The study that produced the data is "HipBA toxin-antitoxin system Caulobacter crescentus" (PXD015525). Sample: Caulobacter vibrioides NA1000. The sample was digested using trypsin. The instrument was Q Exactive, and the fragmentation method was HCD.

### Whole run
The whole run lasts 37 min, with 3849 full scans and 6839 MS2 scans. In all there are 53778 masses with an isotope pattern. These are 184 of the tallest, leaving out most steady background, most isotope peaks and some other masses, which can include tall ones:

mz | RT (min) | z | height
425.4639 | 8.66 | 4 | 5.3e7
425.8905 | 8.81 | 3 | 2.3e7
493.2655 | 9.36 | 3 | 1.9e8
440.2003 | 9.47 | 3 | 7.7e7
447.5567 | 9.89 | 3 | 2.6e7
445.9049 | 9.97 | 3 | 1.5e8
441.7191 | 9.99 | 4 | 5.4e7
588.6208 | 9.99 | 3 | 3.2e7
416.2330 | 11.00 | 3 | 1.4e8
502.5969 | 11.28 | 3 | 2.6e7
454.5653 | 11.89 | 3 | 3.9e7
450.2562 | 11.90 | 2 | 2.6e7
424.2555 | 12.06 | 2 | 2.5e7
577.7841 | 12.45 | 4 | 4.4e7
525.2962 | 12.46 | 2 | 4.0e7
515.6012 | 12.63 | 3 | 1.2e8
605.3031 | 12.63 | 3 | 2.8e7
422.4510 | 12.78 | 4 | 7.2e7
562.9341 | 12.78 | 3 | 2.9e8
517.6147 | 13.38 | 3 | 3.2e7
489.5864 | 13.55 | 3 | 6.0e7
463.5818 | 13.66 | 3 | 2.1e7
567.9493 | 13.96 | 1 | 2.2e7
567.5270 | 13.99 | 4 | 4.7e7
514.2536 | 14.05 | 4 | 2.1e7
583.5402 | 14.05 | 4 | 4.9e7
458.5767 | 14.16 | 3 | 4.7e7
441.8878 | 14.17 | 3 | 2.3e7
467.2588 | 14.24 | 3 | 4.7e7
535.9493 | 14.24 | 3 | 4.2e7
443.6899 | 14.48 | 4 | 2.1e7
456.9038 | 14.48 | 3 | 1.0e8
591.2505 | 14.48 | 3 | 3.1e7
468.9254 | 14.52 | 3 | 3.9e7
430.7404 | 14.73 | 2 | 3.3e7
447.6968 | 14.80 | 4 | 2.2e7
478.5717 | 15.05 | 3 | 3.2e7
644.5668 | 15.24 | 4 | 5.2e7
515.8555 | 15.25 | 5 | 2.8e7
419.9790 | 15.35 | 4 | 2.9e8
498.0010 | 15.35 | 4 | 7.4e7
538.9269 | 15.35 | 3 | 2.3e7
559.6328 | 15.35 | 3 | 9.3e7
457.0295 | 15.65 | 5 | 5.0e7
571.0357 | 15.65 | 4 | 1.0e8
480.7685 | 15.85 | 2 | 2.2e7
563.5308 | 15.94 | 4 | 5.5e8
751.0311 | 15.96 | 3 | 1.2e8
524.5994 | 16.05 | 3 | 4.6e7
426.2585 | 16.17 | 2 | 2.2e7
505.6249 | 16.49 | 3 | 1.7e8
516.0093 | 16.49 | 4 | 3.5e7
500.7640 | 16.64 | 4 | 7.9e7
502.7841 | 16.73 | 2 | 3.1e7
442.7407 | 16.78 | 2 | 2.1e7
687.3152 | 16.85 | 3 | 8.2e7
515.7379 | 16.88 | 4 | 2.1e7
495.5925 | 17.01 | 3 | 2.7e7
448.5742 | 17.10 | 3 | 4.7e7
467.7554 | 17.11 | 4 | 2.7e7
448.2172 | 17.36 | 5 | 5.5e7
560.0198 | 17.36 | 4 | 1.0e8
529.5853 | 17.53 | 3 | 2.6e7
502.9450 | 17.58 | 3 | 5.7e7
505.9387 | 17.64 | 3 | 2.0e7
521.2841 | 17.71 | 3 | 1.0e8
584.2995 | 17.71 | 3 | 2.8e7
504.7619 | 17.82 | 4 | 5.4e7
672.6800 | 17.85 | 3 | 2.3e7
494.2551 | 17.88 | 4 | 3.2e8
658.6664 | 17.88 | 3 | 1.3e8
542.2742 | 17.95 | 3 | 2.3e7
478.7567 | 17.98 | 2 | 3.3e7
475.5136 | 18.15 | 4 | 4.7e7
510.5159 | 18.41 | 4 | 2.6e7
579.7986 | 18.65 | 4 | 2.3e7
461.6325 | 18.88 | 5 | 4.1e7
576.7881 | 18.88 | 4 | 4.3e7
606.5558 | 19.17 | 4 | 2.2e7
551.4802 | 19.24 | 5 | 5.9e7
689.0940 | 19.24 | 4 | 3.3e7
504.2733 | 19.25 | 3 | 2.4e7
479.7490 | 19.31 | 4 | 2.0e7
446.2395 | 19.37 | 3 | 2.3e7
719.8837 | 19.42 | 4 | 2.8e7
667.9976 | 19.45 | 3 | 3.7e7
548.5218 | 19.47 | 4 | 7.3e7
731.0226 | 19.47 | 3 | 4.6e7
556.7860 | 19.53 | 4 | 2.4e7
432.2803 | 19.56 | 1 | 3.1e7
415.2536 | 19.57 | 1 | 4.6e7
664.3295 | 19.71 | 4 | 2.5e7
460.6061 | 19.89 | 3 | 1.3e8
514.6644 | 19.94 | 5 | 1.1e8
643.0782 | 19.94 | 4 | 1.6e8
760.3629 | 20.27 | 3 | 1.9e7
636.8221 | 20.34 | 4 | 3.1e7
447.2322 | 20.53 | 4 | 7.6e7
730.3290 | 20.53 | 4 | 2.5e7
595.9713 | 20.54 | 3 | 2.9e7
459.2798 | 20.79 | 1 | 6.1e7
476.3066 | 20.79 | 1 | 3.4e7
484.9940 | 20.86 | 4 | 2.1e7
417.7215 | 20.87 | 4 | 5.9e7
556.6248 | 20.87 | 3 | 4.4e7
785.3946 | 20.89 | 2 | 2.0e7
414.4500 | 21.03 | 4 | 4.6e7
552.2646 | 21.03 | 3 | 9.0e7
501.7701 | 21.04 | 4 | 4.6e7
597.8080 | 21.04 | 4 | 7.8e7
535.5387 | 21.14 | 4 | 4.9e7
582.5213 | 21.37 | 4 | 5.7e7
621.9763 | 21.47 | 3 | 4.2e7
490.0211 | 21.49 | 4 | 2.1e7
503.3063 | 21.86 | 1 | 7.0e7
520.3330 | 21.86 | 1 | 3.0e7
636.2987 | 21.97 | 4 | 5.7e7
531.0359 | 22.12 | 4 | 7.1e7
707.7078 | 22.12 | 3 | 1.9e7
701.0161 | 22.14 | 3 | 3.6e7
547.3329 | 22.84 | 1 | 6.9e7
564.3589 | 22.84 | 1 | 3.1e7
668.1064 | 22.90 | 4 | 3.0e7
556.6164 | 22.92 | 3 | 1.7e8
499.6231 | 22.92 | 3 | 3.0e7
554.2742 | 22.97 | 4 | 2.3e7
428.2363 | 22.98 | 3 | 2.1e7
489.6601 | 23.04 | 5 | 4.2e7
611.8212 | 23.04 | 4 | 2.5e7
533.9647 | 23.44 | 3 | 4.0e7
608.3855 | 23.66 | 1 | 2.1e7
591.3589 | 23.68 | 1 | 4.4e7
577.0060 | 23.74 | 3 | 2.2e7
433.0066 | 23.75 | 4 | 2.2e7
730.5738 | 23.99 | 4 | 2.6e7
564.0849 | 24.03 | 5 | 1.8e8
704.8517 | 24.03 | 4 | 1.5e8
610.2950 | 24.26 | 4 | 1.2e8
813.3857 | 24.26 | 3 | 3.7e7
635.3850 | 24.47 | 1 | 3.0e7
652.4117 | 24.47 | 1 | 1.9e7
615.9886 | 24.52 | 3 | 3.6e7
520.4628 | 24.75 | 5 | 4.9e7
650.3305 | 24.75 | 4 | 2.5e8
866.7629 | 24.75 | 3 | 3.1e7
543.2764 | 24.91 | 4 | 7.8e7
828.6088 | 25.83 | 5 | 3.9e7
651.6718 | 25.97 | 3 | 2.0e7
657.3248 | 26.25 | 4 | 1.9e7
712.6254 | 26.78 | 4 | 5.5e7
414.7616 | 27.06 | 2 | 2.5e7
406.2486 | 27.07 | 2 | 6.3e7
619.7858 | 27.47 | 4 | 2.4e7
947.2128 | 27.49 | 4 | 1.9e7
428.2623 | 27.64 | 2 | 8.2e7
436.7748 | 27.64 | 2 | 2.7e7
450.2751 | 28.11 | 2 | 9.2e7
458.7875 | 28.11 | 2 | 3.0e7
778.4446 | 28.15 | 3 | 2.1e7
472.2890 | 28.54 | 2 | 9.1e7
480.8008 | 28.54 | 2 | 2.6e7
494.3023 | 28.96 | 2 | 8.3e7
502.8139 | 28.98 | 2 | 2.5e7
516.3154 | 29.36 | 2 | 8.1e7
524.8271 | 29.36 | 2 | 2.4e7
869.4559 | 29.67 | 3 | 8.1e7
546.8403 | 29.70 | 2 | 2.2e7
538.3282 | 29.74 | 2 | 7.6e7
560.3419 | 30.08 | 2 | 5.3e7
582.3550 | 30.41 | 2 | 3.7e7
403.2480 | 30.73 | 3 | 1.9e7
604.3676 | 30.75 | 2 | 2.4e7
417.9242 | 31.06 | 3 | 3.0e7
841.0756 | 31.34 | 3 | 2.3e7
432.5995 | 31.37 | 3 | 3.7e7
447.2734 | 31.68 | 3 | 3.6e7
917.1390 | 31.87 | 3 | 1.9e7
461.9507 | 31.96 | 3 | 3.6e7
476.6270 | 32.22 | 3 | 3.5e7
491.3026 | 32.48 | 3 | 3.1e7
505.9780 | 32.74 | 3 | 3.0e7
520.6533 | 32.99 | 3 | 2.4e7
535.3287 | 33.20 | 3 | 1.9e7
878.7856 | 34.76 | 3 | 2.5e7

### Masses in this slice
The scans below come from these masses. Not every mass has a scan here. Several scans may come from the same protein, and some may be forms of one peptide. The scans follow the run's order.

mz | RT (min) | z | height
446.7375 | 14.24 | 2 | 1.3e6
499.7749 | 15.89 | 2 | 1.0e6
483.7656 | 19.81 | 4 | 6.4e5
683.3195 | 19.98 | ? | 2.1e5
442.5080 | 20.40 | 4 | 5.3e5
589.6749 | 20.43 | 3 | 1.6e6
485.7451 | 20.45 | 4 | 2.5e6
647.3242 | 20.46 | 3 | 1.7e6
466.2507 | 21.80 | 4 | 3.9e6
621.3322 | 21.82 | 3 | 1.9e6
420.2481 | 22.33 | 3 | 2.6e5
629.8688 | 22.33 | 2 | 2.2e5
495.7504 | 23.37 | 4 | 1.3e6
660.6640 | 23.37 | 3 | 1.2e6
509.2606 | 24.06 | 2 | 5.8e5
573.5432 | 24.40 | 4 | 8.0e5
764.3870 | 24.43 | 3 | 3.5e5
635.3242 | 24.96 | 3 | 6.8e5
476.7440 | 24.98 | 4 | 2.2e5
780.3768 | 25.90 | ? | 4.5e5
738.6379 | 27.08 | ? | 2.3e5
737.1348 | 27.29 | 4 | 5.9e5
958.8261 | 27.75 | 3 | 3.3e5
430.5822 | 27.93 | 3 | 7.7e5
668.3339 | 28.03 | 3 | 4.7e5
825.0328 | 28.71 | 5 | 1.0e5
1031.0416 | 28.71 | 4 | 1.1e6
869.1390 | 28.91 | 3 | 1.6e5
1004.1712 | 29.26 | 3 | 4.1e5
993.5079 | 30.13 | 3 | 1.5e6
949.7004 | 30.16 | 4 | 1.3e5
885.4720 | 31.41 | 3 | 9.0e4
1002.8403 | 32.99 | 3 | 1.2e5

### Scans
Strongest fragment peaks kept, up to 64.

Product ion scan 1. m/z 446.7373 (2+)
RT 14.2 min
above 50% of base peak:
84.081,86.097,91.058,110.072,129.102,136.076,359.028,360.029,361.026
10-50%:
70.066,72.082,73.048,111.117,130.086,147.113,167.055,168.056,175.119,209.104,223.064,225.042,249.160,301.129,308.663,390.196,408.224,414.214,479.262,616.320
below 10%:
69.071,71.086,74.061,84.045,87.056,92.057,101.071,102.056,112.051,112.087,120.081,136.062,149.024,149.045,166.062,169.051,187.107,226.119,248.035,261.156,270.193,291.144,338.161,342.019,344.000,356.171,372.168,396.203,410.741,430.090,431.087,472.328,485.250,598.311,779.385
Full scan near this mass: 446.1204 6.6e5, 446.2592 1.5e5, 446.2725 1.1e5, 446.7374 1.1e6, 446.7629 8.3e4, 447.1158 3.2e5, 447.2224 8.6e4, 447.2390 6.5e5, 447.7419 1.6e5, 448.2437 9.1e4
Match: LYHAFNK
Est. probability: 0.99
Source protein: Ribonucleoside-diphosphate reductase subunit beta (CCNA_00261, A0A0H3C4U9)
Peaks accounted for: 86.097 imm. L/I, 129.102 y1-H2O, 110.072 imm. H, 136.076 imm. Y, 84.081 imm. K-NH3, 308.663 y5++, 249.160 a2, 147.113 y1, 130.086 y1-NH3, 479.262 y4, 616.320 y5, 414.214 b3, 390.196 y6++, 408.224 y3, 261.156 y2, 120.081 imm. F, 356.171 HAF internal, 485.250 b4, 372.168 YHA internal, 779.385 y6, 87.056 imm. N, 396.203 b3-H2O

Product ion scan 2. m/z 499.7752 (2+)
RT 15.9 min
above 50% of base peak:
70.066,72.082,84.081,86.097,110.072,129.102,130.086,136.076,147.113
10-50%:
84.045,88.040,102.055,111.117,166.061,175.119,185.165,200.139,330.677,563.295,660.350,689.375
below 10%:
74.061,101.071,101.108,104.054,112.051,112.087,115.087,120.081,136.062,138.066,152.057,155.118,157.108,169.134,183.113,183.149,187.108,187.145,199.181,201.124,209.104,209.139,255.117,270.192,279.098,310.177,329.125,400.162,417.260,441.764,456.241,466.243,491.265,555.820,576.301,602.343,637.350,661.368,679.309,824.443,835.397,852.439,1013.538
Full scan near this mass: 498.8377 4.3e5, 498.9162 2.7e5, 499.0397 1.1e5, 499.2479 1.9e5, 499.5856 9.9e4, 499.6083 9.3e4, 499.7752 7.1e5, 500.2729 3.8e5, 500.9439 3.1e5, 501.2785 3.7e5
Match: RLFQGSYK
Est. probability: 0.98
Source protein: Phosphatidylglycerophosphate synthase (CCNA_01217, A0A0H3C8X4)
Peaks accounted for: 129.102 y1-H2O, 84.081 imm. K-NH3, 136.076 imm. Y, 86.097 imm. L/I, 147.113 y1, 130.086 y1-NH3, 84.045 imm. Q-NH3, 689.375 b6, 120.081 imm. F, 491.265 parent-NH3++, 310.177 y2, 852.439 b7, 112.087 imm. R-NH3, 824.443 a7, 101.071 imm. Q, 270.192 b2, 602.343 b5, 101.108 imm. K, 417.260 b3

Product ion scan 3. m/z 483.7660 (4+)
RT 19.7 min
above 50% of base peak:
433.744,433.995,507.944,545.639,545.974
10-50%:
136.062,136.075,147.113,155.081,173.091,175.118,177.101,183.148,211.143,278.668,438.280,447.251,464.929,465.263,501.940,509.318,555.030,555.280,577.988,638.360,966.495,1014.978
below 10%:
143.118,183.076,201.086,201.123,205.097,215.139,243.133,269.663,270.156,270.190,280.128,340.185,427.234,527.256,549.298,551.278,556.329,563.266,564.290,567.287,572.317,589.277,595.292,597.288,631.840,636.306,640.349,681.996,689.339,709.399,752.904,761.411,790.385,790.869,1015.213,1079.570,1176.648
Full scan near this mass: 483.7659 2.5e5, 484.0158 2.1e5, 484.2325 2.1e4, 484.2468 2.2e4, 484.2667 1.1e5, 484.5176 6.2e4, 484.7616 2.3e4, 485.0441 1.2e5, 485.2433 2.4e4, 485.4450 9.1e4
Match: EAPIEILQRNPDQPRR
Est. probability: 0.99
Source protein: Chromosome-partitioning protein ParB (parB, B8GW30)
Peaks accounted for: 507.944 y12+++, 433.995 y14++++ isotope, 545.974 y13+++ isotope, 545.639 y13+++, 433.744 y14++++, 278.668 y4++, 577.988 y14+++, 175.118 y1, 465.263 y11+++ isotope, 173.091 a2, 464.929 y11+++, 640.349 y10++, 340.185 PIE internal, 761.411 y12++, 183.076 b2-H2O, 270.156 y4-NH3++, 631.840 y10-NH3++, 280.128 b3-H2O, 556.329 y4, 201.086 b2, 427.234 y10+++

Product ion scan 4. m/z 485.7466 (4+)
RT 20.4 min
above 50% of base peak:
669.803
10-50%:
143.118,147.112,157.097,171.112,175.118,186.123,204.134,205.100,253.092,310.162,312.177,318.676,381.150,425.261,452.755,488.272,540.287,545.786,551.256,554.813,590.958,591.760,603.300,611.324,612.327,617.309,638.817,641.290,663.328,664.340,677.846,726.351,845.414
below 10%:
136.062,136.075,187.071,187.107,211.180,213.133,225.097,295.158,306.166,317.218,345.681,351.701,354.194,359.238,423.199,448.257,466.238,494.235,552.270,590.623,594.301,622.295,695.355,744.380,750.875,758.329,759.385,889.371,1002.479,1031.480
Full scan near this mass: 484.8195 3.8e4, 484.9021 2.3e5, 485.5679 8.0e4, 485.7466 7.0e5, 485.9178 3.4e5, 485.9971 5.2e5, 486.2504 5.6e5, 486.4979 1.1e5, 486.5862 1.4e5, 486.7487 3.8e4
Match: GLDHQLADDAARTQMLGK
Est. probability: 0.99
Source protein: Acylamino-acid-releasing enzyme (CCNA_03355, A0A0H3CC42)
Peaks accounted for: 603.300 y11++, 143.118 a2, 204.134 y2, 488.272 y9++, 545.786 y10++, 638.817 y12++, 664.340 b6, 171.112 b2, 551.256 b5, 147.112 y1, 452.755 y8++, 590.958 y16+++ isotope, 381.150 DHQ internal, 186.123 y2-H2O, 590.623 y16+++, 317.218 y3, 494.235 LDHQ internal, 759.385 y14++, 448.257 y4, 695.355 y13++, 750.875 y14-NH3++, 423.199 b4, 187.107 y2-NH3
Likely also present: TMDRLLDADLHR [z=3] - 175.118 y1, 312.177 y2, 425.261 y3, 540.287 y4, 611.324 y5, 617.309 b5, 726.351 y6, 845.414 b7, 1031.480 b9

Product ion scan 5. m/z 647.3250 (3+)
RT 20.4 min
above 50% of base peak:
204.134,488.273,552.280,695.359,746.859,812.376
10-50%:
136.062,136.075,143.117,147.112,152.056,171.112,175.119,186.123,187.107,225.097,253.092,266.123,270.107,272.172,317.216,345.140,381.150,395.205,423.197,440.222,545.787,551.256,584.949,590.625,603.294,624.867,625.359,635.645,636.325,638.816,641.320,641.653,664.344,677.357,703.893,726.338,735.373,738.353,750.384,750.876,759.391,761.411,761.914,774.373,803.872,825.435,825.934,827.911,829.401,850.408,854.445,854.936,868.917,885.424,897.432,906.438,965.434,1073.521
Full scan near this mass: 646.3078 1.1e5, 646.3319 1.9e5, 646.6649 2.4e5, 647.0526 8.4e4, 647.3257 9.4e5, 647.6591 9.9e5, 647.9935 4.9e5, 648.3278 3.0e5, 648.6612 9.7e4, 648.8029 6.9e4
The same neutral mass as scan 4, in a different charge state and at about the same time. Shared peaks include that scan's y3, y9++, y10++, y11++, y12++, y13++, y14++ and y16+++.
Match: GLDHQLADDAARTQMLGK
Est. probability: 0.99
Source protein: Acylamino-acid-releasing enzyme (CCNA_03355, A0A0H3CC42)
Peaks accounted for: 204.134 y2, 695.359 y13++, 552.280 y15+++, 488.273 y9++, 746.859 b14++, 812.376 b15++, 551.256 b5, 545.787 y10++, 759.391 y14++, 423.197 b4, 641.653 parent-NH3+++, 395.205 a4, 147.112 y1, 143.117 a2, 638.816 y12++, 590.625 y16+++, 253.092 DH internal, 965.434 b9, 317.216 y3, 641.320 parent-H2O+++, 186.123 y2-H2O, 750.876 y14-NH3++, 868.917 b16++, 187.107 y2-NH3, 664.344 b6, 850.408 b8, 885.424 y16++, 171.112 b2, 1073.521 y10-NH3, 827.911 y15++, 735.373 b7, 897.432 b17++, 381.150 DHQ internal, 266.123 HQ internal, 225.097 DH-CO internal, 750.384 y14-H2O++, 803.872 b15-NH3++, 738.353 b14-NH3++, 677.357 y6, 603.294 y11++

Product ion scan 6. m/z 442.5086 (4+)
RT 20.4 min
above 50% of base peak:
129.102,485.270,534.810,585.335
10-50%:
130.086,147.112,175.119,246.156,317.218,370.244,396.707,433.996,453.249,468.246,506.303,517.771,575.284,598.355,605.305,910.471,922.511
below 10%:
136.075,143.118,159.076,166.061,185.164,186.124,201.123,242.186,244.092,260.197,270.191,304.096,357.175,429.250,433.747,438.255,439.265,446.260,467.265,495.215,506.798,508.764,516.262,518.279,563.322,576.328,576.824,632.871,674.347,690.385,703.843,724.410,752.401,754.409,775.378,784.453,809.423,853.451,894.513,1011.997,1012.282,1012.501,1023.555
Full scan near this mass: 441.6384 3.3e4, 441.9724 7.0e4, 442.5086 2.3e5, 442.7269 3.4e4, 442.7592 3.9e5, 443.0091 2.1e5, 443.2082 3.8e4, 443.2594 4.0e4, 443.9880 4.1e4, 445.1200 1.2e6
Match: KLQDLTGARPQLEGLK
Est. probability: 0.99
Source protein: Acylamino-acid-releasing enzyme (CCNA_03355, A0A0H3CC42)
Peaks accounted for: 534.810 y10++, 485.270 b4, 585.335 y11++, 129.102 y1-H2O, 147.112 y1, 130.086 y1-NH3, 598.355 b5, 317.218 y3, 468.246 b4-NH3, 506.303 y9++, 370.244 b3, 357.175 LQD internal, 576.824 y11-NH3++, 244.092 QD internal, 784.453 y7, 446.260 y4, 260.197 y2, 690.385 y13-H2O++, 576.328 y11-H2O++, 242.186 b2, 438.255 parent-NH3++++, 467.265 b4-H2O, 632.871 y12-H2O++, 754.409 b14++, 159.076 TG internal

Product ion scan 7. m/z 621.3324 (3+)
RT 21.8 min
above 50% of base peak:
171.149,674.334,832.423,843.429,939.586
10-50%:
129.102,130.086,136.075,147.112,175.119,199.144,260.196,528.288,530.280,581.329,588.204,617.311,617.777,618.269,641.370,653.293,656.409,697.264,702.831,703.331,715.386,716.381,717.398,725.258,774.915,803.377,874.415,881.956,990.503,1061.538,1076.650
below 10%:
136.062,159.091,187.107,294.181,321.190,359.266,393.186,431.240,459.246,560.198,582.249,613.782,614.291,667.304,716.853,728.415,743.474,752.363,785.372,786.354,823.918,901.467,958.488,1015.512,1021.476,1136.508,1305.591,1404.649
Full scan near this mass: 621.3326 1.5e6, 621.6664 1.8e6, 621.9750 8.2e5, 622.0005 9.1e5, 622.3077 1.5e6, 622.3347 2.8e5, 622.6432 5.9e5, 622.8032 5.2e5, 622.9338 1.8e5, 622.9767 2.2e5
Match: VVDDYGHHPVEIAAVLK
Est. probability: 0.99
Source protein: UDP-N-acetylmuramate--L-alanine ligase (murC, B8H086)
Peaks accounted for: 171.149 a2, 832.423 y15++, 939.586 y9, 199.144 b2, 260.196 y2, 147.112 y1, 881.956 y16++, 129.102 y1-H2O, 136.075 imm. Y, 1076.650 y10, 717.398 y13++, 774.915 y14++, 130.086 y1-NH3, 581.329 PVEIAA internal, 743.474 y7, 359.266 y3, 716.853 b13++, 752.363 b14++, 823.918 y15-NH3++

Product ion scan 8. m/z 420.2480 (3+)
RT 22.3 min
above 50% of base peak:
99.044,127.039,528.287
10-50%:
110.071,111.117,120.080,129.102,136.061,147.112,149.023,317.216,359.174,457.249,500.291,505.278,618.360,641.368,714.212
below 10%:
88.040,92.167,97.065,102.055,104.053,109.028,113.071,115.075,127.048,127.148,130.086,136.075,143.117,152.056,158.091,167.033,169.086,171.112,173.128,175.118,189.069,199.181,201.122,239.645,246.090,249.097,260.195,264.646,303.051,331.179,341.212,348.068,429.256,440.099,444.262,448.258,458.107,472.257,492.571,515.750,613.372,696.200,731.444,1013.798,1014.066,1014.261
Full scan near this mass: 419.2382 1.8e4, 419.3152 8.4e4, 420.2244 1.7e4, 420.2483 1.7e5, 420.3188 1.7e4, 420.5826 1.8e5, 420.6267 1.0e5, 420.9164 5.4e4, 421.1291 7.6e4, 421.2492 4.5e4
Match: RVSNALLGMGIK
Est. probability: 0.99
Source protein: 3-methylmercaptopropionyl-CoA ligase (CCNA_00970, A0A0H3C895)
Peaks accounted for: 528.287 b5, 618.360 y6, 505.278 y5, 500.291 a5, 457.249 b4, 641.368 b6, 147.112 y1, 129.102 y1-H2O, 120.080 b2-NH3++, 359.174 LGMG internal, 317.216 y3, 613.372 a6, 130.086 y1-NH3, 246.090 GMG internal, 260.195 y2, 448.258 y4, 104.053 imm. M, 731.444 y7, 429.256 a4, 264.646 b5++

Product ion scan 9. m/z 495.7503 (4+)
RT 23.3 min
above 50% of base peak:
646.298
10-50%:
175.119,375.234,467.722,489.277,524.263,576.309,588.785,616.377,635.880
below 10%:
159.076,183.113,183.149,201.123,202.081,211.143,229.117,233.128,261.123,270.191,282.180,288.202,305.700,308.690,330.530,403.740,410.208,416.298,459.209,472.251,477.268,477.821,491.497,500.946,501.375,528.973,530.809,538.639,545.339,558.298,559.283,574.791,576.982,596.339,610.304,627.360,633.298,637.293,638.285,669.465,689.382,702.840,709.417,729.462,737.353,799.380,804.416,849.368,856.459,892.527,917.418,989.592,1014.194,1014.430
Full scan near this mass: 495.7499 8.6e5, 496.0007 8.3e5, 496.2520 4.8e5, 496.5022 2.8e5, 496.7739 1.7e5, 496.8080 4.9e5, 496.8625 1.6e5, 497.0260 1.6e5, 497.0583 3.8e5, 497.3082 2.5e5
Match: RTFREEDLEDLSNSIR
Est. probability: 0.99
Source protein: Chromosome-partitioning protein ParB (parB, B8GW30)
Peaks accounted for: 646.298 b10++, 576.309 y5, 467.722 b7++, 489.277 y4, 588.785 b9++, 524.263 b8++, 375.234 y3, 175.119 y1, 702.840 b11++, 559.283 y5-NH3, 201.123 LS internal, 472.251 y4-NH3, 637.293 b10-H2O++, 288.202 y2, 229.117 DL internal, 558.298 y5-H2O, 737.353 b12-H2O++, 183.113 LS-H2O internal, 459.209 b7-NH3++, 270.191 y2-H2O, 804.416 y7, 202.081 SN internal, 410.208 b6++, 491.497 parent-NH3++++, 917.418 b7-NH3

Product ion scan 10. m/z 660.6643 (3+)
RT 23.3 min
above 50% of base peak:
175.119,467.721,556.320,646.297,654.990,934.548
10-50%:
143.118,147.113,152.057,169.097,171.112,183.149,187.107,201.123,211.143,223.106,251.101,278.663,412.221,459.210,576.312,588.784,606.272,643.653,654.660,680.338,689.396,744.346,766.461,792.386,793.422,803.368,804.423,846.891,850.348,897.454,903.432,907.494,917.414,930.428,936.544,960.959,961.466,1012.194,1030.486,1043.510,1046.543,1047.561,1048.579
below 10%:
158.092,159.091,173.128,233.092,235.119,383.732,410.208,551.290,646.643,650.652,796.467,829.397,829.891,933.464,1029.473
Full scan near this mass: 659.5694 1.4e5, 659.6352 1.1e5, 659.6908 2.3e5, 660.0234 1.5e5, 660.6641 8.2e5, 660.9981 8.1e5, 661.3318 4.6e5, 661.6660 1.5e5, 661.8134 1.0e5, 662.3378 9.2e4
The same neutral mass as scan 9, in a different charge state and at about the same time. The peaks in common include that scan's b6++, b7++, b9++, b10++, y1, y5 and y7.
Match: RTFREEDLEDLSNSIR
Est. probability: 0.99
Source protein: Chromosome-partitioning protein ParB (parB, B8GW30)
Peaks accounted for: 467.721 b7++, 646.297 b10++, 175.119 y1, 654.990 parent-NH3+++, 689.396 y6, 1046.543 y9, 654.660 parent-H2O+++, 804.423 y7, 576.312 y5, 459.210 b7-NH3++, 201.123 LS internal, 903.432 b15++, 917.414 b7-NH3, 1030.486 b8-NH3, 803.368 b13++, 846.891 b14++, 588.784 b9++, 410.208 b6++, 933.464 y8, 158.092 y1-NH3, 173.128 LS-CO internal
Likely also present: YSEGGSIHVLPAPIPNAVR [z=3] - 251.101 b2, 556.320 y5, 930.428 b9, 934.548 y9, 1043.510 b10

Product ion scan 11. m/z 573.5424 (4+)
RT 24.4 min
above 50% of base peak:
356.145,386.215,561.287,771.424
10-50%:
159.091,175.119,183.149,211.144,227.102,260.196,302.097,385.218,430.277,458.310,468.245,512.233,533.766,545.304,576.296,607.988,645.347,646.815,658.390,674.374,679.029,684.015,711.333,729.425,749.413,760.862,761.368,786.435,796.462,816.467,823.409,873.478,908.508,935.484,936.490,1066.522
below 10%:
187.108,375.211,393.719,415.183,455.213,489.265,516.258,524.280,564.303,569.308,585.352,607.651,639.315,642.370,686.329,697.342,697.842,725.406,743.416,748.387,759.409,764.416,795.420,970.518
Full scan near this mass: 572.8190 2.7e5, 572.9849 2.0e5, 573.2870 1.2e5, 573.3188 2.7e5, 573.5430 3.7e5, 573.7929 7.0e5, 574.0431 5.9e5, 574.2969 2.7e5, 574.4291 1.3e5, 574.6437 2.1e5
Match: KQQQVHWMPEEVPLGEDLK
Est. probability: 0.99
Source protein: Ribonucleoside-diphosphate reductase subunit beta (CCNA_00261, A0A0H3C4U9)
Peaks accounted for: 771.424 y7, 386.215 y7++, 356.145 PEE internal, 561.287 y5, 711.333 b11++, 1066.522 b8, 674.374 y6, 260.196 y2, 512.233 PLGED internal, 183.149 PL-CO internal, 646.815 b10++, 533.766 b8++, 227.102 PE internal, 211.144 PL internal, 761.368 b12++ isotope, 468.245 b7++, 159.091 imm. W, 385.218 b3, 760.862 b12++, 302.097 GED internal, 935.484 b7, 455.213 PEEV internal, 415.183 WMP internal
Likely also present: LRFPAGTTGSAIDALAR [z=3] - 175.119 y1, 430.277 y4, 545.304 y5, 585.352 b5, 642.370 b6, 658.390 y6, 729.425 y7, 743.416 b7, 873.478 y9

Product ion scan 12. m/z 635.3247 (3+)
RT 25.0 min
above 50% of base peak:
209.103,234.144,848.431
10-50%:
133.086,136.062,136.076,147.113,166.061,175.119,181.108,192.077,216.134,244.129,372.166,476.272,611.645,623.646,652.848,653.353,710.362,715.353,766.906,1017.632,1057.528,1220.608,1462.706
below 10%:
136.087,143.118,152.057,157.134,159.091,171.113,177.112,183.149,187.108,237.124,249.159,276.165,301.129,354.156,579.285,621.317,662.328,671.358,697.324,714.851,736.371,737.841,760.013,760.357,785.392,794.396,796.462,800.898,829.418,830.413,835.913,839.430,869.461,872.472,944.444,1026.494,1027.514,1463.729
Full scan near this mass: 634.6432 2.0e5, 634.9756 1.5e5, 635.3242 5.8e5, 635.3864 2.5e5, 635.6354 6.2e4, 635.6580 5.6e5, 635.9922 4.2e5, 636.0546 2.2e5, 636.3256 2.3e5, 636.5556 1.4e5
Match: AHYLDFERPIADLESK
Est. probability: 0.99
Source protein: Acetyl-coenzyme A carboxylase carboxyl transferase subunit alpha (accA, B8H2N7)
Peaks accounted for: 209.103 b2, 848.431 y14++, 234.144 y2, 372.166 b3, 181.108 a2, 766.906 y13++, 653.353 y11++ isotope, 611.645 y15+++, 147.113 y1, 652.848 y11++, 476.272 y4, 136.076 imm. Y, 715.353 b12++ isotope, 710.362 y12++, 216.134 y2-H2O, 714.851 b12++, 301.129 HY internal, 662.328 y6, 354.156 b3-H2O, 839.430 y14-H2O++, 835.913 b14++, 872.472 y8

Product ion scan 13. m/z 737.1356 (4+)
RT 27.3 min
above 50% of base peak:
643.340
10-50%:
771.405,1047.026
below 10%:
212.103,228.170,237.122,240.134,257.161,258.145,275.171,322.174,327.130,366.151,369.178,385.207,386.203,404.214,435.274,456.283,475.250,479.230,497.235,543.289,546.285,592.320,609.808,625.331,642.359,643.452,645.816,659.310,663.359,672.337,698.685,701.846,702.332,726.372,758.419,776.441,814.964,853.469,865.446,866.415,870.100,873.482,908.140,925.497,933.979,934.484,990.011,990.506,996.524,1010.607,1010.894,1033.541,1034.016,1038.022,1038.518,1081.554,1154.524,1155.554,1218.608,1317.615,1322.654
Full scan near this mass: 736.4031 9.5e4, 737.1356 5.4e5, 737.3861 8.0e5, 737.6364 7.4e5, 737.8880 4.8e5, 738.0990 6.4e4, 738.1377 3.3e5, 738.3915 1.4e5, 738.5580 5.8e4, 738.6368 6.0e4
Match: VKVEWEPNDGYIALLHNNPIPAAEQK
Est. probability: 0.80
Next best: VKVEWEPNDGYIALLHNNPLPAAEQK (confidence 0.15)
Source protein: Alpha-glucosidase (CCNA_00831, A0A0H3C6E5)
Peaks accounted for, taking the likeliest candidate: 643.340 y6, 1047.026 b18++, 771.405 b6, 1317.615 b11, 322.174 y6++, 758.419 y14++, 1038.518 b18-NH3++, 369.178 PAAE internal, 814.964 y15++, 475.250 y4, 275.171 y2, 386.203 b6++, 642.359 b5, 853.469 y8, 497.235 PAAEQ internal, 366.151 HNN internal, 258.145 y2-NH3, 257.161 y2-H2O, 659.310 b11++, 546.285 y5, 625.331 b5-NH3, 240.134 PAA internal, 212.103 PN internal, 609.808 y11++, 1038.022 b18-H2O++, 543.289 KVEW internal, 1081.554 y10, 228.170 b2, 327.130 PND internal, 1218.608 y11, 990.011 b17++, 456.283 b4, 404.214 y3, 435.274 ALLH internal

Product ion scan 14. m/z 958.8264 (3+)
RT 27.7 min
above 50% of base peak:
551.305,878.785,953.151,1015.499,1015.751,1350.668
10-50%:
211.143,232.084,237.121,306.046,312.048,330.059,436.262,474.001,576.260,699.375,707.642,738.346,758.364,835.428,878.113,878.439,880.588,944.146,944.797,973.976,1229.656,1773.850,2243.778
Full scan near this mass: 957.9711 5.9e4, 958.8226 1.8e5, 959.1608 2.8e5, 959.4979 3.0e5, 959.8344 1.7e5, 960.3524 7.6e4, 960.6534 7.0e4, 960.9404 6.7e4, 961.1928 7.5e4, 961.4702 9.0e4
Match: IEELSRLSETAGPGAFDTEIQALRDR
Est. probability: 0.60
Next best: anything else (confidence 0.40)
Source protein: Acetyl-coenzyme A carboxylase carboxyl transferase subunit alpha (accA, B8H2N7), if the peptide is right
Peaks accounted for: 551.305 y9++, 1350.668 b25++, 953.151 parent-NH3+++, 878.439 b17-H2O++, 1773.850 b17, 878.113 y24+++, 436.262 y7++, 1229.656 b11, 973.976 y18++

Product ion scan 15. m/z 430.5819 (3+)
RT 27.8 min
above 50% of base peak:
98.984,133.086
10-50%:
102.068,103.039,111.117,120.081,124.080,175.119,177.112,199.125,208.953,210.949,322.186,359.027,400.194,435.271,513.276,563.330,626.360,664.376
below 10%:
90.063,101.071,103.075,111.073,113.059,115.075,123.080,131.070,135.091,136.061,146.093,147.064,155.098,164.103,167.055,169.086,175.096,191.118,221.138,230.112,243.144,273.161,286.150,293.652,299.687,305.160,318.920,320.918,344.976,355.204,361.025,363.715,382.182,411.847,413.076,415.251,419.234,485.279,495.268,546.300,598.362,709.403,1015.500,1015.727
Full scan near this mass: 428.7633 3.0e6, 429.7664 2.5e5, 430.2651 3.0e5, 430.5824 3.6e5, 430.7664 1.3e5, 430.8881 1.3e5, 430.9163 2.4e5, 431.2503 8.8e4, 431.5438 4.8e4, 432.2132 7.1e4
Match: ERNLLTQIFR
Est. probability: 0.99
Source protein: Ribonucleoside-diphosphate reductase subunit beta (CCNA_00261, A0A0H3C4U9)
Peaks accounted for: 513.276 b4, 435.271 y3, 664.376 y5, 322.186 y2, 400.194 b3, 175.119 y1, 563.330 y4, 120.081 imm. F, 626.360 b5, 485.279 a4, 382.182 b3-H2O, 305.160 y2-NH3, 546.300 y4-NH3, 101.071 imm. Q, 598.362 a5, 495.268 b4-H2O, 355.204 b6-H2O++, 419.234 b7-H2O++, 709.403 b6-H2O, 286.150 b2

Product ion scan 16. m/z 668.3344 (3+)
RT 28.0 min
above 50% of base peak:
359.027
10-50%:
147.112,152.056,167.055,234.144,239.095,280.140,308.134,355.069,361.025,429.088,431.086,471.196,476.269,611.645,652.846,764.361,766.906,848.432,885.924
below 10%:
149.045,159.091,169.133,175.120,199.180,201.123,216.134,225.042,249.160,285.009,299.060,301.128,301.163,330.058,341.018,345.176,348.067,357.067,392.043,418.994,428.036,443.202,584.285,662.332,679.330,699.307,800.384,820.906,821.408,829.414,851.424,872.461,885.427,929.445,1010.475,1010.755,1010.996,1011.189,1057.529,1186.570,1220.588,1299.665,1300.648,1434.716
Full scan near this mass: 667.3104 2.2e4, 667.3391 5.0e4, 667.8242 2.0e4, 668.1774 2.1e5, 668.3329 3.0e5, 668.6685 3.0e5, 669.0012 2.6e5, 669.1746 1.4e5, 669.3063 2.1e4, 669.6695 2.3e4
Relative to scan 12, the neutral mass is about 99.03 Da heavier. Recurring here: that scan's y2, y4, y6, y8, y11++, y13++, y14++ and y15+++. Shifted by that mass, divided by the ion's charge: scan 12's b2 to 308.134 (b3 here), b3 to 471.196 (b4 here), b12++ to 764.361 (b13++ here), b14++ to 885.427 (b15++ here).
Match: [+27.9949]-AAHYLDFERPIADLESK
Est. probability: 0.85
Next best: anything else (confidence 0.15)
Source protein: Acetyl-coenzyme A carboxylase carboxyl transferase subunit alpha (accA, B8H2N7)
Peaks accounted for: 308.134 b3, 234.144 y2, 848.432 y14++, 764.361 b13++, 471.196 b4, 766.906 y13++, 280.140 a3, 611.645 y15+++, 476.269 y4, 885.924 b15++ isotope, 147.112 y1, 652.846 y11++, 699.307 b6, 216.134 y2-H2O, 885.427 b15++, 662.332 y6, 872.461 y8, 345.176 y3-H2O, 584.285 b5, 443.202 a4, 820.906 b14++

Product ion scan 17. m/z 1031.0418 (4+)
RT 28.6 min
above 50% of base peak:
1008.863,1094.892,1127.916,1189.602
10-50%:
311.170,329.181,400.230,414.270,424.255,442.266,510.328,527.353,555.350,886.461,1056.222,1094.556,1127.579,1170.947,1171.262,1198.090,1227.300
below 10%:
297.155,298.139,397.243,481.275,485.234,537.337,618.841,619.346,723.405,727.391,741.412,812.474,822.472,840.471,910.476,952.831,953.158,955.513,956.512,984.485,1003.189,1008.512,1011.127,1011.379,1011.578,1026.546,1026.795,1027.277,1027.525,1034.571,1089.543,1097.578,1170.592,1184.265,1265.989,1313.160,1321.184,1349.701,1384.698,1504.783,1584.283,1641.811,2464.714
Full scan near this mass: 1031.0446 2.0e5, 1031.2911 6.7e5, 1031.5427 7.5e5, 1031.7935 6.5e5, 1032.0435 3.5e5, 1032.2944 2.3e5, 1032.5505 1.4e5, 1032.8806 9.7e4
Match: GLSALLGEVDAAPAQAPGEQLGGSREAPIEILQRNPDQPR
Est. probability: 0.90
Source protein: Chromosome-partitioning protein ParB (parB, B8GW30)
Peaks accounted for: 1008.863 y28+++, 1094.892 y31+++ isotope, 1127.916 y32+++ isotope, 1189.602 y34+++, 400.230 y3, 1094.556 y31+++, 1127.579 y32+++, 1056.222 y30+++, 442.266 b5, 424.255 b5-H2O, 555.350 b6, 311.170 b4-H2O, 1227.300 y35+++, 329.181 b4, 414.270 a5, 527.353 a6, 886.461 y24+++, 1170.592 y33+++, 741.412 b8, 1313.160 b28-H2O++, 723.405 b8-H2O, 840.471 b9, 1026.546 b11, 953.158 y26+++ isotope, 537.337 b6-H2O, 1097.578 b12, 822.472 b9-H2O, 956.512 b10 isotope, 955.513 b10, 298.139 EAP internal, 618.841 y10++, 297.155 PAQ internal, 952.831 y26+++

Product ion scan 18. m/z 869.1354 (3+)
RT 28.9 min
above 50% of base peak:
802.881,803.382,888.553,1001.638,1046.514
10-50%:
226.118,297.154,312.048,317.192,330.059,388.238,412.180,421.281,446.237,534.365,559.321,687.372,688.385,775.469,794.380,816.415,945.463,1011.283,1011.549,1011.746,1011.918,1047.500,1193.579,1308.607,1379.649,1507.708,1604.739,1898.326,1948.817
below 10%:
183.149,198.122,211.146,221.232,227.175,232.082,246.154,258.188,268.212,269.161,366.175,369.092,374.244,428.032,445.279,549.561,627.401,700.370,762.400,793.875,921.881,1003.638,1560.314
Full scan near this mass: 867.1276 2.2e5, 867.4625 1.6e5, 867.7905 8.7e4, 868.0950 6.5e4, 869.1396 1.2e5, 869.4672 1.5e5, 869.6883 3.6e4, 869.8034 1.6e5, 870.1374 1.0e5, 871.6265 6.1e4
Match: LPKEPPILLPGAADFTEEQIEAAR
Est. probability: 0.99
Source protein: Probable GTP-binding protein EngB (engB, B8H1E7)
Peaks accounted for: 803.382 y15++ isotope, 1001.638 b9, 802.881 y15++, 888.553 b8, 1046.514 y9, 816.415 y7, 412.180 PGAAD internal, 1604.739 y15, 1379.649 y12, 1308.607 y11, 1193.579 y10, 945.463 y8, 775.469 b7, 446.237 y4, 226.118 PGA internal, 534.365 PPILL internal, 794.380 y15-NH3++, 421.281 PPIL internal, 687.372 y6, 388.238 b7++, 559.321 y5, 1507.708 y14, 317.192 y3, 297.154 PGAA internal, 793.875 y15-H2O++, 183.149 a2, 227.175 IL internal, 246.154 y2, 211.146 b2

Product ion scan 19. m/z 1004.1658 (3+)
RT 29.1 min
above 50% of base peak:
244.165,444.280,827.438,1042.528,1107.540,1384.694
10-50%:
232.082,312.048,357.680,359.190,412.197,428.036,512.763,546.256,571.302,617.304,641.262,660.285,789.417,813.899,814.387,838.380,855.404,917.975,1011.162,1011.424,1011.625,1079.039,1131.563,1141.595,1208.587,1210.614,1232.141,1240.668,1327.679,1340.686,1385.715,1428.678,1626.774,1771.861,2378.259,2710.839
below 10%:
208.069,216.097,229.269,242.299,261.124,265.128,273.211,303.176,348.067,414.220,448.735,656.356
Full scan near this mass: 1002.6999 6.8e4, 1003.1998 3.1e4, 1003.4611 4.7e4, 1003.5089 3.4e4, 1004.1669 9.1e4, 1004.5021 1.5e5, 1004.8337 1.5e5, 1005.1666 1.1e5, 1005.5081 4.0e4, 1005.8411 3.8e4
Match: REW[+31.9898]LPLSQVVSGPTGYTGFNPYAVDPK
Est. probability: 0.85
Next best: anything else (confidence 0.15)
Source protein: Acylamino-acid-releasing enzyme (CCNA_03355, A0A0H3CC42)
Peaks accounted for: 244.165 y2, 1042.528 b8, 1107.540 y10, 1384.694 b12, 827.438 b6, 617.304 b4, 1240.668 b10, 1327.679 b11, 1141.595 b9, 789.417 y7, 1208.587 y11, 571.302 b9++, 357.680 b5++, 1626.774 y15, 512.763 b8-H2O++, 359.190 y3, 546.256 PYAVD internal, 1428.678 y13, 813.899 y15++, 414.220 b6++, 448.735 b7-H2O++, 216.097 SQ internal, 261.124 PY internal

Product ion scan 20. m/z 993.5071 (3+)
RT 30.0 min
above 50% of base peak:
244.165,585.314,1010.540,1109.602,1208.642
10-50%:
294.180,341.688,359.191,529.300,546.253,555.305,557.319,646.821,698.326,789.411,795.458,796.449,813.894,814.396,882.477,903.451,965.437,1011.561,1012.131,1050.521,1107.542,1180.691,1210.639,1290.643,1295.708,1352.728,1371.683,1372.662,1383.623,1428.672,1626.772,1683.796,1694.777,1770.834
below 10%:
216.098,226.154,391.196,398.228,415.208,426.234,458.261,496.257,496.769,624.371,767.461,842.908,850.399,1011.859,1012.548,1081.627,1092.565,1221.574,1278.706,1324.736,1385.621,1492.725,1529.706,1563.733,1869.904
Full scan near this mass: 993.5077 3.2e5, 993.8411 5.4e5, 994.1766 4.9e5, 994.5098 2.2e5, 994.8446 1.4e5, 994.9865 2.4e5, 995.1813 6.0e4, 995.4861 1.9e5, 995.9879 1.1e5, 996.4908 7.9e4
Compared with scan 19, this peptide measures about 31.98 Da lighter. Shared peaks include scan 19's y2, y3, y7, y10, y13, y15 and y15++. Shifted by that mass, divided by the ion's charge: scan 19's b4 to 585.314, b5++ to 341.688, b6 to 795.458, b6++ to 398.228, b8 to 1010.540.
Match: REWLPLSQVVSGPTGYTGFNPYAVDPK
Est. probability: 0.99
Source protein: Acylamino-acid-releasing enzyme (CCNA_03355, A0A0H3CC42)
Peaks accounted for: 244.165 y2, 585.314 b4, 1010.540 b8, 1109.602 b9, 789.411 y7, 1352.728 b12, 1107.542 y10, 1295.708 b11, 795.458 b6, 359.191 y3, 546.253 PYAVD internal, 555.305 b9++, 903.451 y8, 814.396 y15++ isotope, 1770.834 y17, 1428.672 y13, 557.319 a4, 882.477 b7, 341.688 b5++, 1626.772 y15, 529.300 y5, 813.894 y15++, 1050.521 y9, 1683.796 y16, 496.769 b8-H2O++, 1869.904 y18, 426.234 PLSQ internal, 1529.706 y14, 624.371 PLSQVV internal, 226.154 y2-H2O, 1092.565 b9-NH3, 1324.736 a12, 398.228 b6++, 216.098 SQ internal, 458.261 y4

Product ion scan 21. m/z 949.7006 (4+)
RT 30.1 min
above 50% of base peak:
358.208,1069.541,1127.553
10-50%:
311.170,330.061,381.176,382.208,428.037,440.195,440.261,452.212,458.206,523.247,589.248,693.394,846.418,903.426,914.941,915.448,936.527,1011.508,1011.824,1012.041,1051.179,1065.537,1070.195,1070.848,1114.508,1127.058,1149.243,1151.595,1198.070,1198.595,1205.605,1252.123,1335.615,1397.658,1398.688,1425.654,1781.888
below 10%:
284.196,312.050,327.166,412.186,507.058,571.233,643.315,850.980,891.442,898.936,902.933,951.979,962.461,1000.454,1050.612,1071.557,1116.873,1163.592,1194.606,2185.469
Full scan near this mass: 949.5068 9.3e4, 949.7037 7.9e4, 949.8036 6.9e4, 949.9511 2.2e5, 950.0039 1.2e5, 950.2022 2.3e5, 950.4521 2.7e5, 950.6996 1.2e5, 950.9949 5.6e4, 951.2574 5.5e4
Match: MGPTAMGPGAEFFNSYPLVHTTGVFEGERELDPNK
Est. probability: 0.90
Source protein: Alpha-glucosidase (CCNA_00831, A0A0H3C6E5)
Peaks accounted for: 358.208 y3, 1069.541 y19++, 1070.848 b30+++, 440.195 b5-H2O, 1398.688 y24++, 915.448 y16++ isotope, 458.206 b5, 914.941 y16++, 846.418 y15++, 589.248 b6, 571.233 b6-H2O, 1194.606 y21++, 643.315 y17+++, 327.166 GPTA internal

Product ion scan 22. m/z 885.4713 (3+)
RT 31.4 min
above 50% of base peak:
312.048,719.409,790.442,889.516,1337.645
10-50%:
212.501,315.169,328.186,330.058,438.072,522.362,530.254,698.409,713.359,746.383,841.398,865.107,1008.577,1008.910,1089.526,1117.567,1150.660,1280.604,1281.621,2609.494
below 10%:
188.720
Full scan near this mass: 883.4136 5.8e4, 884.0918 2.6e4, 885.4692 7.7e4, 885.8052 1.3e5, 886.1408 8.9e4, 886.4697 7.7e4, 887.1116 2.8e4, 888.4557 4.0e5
Match: VRNIDDQYLYGPAFLVAPVTQFK
Est. probability: 0.90
Source protein: Alpha-glucosidase (CCNA_00831, A0A0H3C6E5)
Peaks accounted for: 719.409 y6, 889.516 y8, 790.442 y7, 1337.645 b11, 1117.567 b9, 713.359 b6

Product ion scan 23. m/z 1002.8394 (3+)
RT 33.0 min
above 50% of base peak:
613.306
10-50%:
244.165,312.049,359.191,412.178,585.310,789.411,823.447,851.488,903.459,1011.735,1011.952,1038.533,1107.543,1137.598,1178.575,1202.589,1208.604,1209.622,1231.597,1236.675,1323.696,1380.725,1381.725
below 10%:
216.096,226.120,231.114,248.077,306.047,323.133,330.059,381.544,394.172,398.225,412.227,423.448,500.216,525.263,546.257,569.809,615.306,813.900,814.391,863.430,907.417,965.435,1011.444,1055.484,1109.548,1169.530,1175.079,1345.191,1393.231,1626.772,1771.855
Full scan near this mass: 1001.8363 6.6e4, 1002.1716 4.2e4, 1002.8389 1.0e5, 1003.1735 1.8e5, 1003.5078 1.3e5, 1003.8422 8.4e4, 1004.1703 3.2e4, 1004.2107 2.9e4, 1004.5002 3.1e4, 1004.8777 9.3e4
Against scan 20, this peptide measures about 28.00 Da heavier. Shared peaks include that scan's y2, y3, y7, y8, y10, y15 and y15++. Shifted by that mass, divided by the ion's charge: scan 20's b4 to 613.306, b6 to 823.447, b6++ to 412.227, b8 to 1038.533, b9 to 1137.598.
Match: [+27.9949]-REWLPLSQVVSGPTGYTGFNPYAVDPK
Est. probability: 0.70
Next best: anything else (confidence 0.30)
Source protein: Acylamino-acid-releasing enzyme (CCNA_03355, A0A0H3CC42), if the peptide is right
Peaks accounted for: 613.306 b4, 244.165 y2, 1236.675 b10, 1038.533 b8, 1107.543 y10, 1137.598 b9, 1208.604 y11, 789.411 y7, 1381.725 b12 isotope, 1380.725 b12, 1323.696 b11, 359.191 y3, 823.447 b6, 585.310 a4, 903.459 y8, 546.257 PYAVD internal, 1626.772 y15, 813.900 y15++, 1109.548 b20++, 500.216 b3, 412.227 b6++, 216.096 SQ internal

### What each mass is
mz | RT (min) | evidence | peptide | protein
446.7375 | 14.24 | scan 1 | LYHAFNK | Ribonucleoside-diphosphate reductase subunit beta (A0A0H3C4U9)
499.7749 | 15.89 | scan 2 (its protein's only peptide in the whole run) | RLFQGSYK | Phosphatidylglycerophosphate synthase (A0A0H3C8X4) (rests on one peptide)
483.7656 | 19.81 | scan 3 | EAPIEILQRNPDQPRR | parB
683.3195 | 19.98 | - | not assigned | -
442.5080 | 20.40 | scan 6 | KLQDLTGARPQLEGLK | Acylamino-acid-releasing enzyme (A0A0H3CC42)
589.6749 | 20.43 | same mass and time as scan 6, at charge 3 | KLQDLTGARPQLEGLK | Acylamino-acid-releasing enzyme (A0A0H3CC42)
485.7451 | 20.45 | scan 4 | GLDHQLADDAARTQMLGK | Acylamino-acid-releasing enzyme (A0A0H3CC42)
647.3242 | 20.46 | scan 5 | GLDHQLADDAARTQMLGK | Acylamino-acid-releasing enzyme (A0A0H3CC42)
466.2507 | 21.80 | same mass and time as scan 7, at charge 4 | VVDDYGHHPVEIAAVLK | murC
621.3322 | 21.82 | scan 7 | VVDDYGHHPVEIAAVLK | murC
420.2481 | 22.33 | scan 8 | RVSNALLGMGIK | 3-methylmercaptopropionyl-CoA ligase (A0A0H3C895)
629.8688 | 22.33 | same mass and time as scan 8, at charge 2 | RVSNALLGMGIK | 3-methylmercaptopropionyl-CoA ligase (A0A0H3C895)
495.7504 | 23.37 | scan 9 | RTFREEDLEDLSNSIR | parB
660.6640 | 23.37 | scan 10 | RTFREEDLEDLSNSIR | parB
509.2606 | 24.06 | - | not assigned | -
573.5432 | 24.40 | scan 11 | KQQQVHWMPEEVPLGEDLK | Ribonucleoside-diphosphate reductase subunit beta (A0A0H3C4U9)
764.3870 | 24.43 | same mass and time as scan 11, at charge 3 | KQQQVHWMPEEVPLGEDLK | Ribonucleoside-diphosphate reductase subunit beta (A0A0H3C4U9)
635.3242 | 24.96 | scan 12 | AHYLDFERPIADLESK | accA
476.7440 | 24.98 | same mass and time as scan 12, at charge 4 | AHYLDFERPIADLESK | accA
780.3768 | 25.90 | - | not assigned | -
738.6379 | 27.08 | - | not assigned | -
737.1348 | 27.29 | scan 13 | VKVEWEPNDGYIALLHNNPIPAAEQK (I or L uncertain) | Alpha-glucosidase (A0A0H3C6E5)
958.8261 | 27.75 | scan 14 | IEELSRLSETAGPGAFDTEIQALRDR (uncertain) | accA, if the peptide is right
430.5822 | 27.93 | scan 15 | ERNLLTQIFR | Ribonucleoside-diphosphate reductase subunit beta (A0A0H3C4U9)
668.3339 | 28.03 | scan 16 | [+27.9949]-AAHYLDFERPIADLESK | accA
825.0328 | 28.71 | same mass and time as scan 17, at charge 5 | GLSALLGEVDAAPAQAPGEQLGGSREAPIEILQRNPDQPR | parB
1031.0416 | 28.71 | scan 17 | GLSALLGEVDAAPAQAPGEQLGGSREAPIEILQRNPDQPR | parB
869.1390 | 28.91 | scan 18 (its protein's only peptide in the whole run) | LPKEPPILLPGAADFTEEQIEAAR | engB (rests on one peptide)
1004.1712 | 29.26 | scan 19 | REW[+31.9898]LPLSQVVSGPTGYTGFNPYAVDPK | Acylamino-acid-releasing enzyme (A0A0H3CC42)
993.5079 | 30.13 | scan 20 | REWLPLSQVVSGPTGYTGFNPYAVDPK | Acylamino-acid-releasing enzyme (A0A0H3CC42)
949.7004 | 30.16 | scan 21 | MGPTAMGPGAEFFNSYPLVHTTGVFEGERELDPNK | Alpha-glucosidase (A0A0H3C6E5)
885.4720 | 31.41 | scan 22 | VRNIDDQYLYGPAFLVAPVTQFK | Alpha-glucosidase (A0A0H3C6E5)
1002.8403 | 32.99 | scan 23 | [+27.9949]-REWLPLSQVVSGPTGYTGFNPYAVDPK (uncertain) | Acylamino-acid-releasing enzyme (A0A0H3CC42), if the peptide is right

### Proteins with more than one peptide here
- Scans 1, 11 and 15: 3 peptides of Ribonucleoside-diphosphate reductase subunit beta (CCNA_00261, A0A0H3C4U9). These scans cover residues 33-51, 61-70 and 211-217 of its 347 residues.
- Scans 3, 9, 10 and 17: 3 peptides of Chromosome-partitioning protein ParB (parB, B8GW30). These scans cover residues 21-76 of its 304 residues.
- Scans 4, 5, 6, 19 and 20: 3 peptides of Acylamino-acid-releasing enzyme (CCNA_03355, A0A0H3CC42). These scans cover residues 246-272, 391-406 and 633-650 of its 661 residues. Scan 23 may belong here too.
- Scans 12 and 16: 2 peptides of Acetyl-coenzyme A carboxylase carboxyl transferase subunit alpha (accA, B8H2N7). These scans cover residues 2-18 of its 320 residues. Scan 14 may belong here too.
- Scans 13, 21 and 22: 3 peptides of Alpha-glucosidase (CCNA_00831, A0A0H3C6E5). These scans cover residues 372-397, 607-641 and 799-821 of its 983 residues.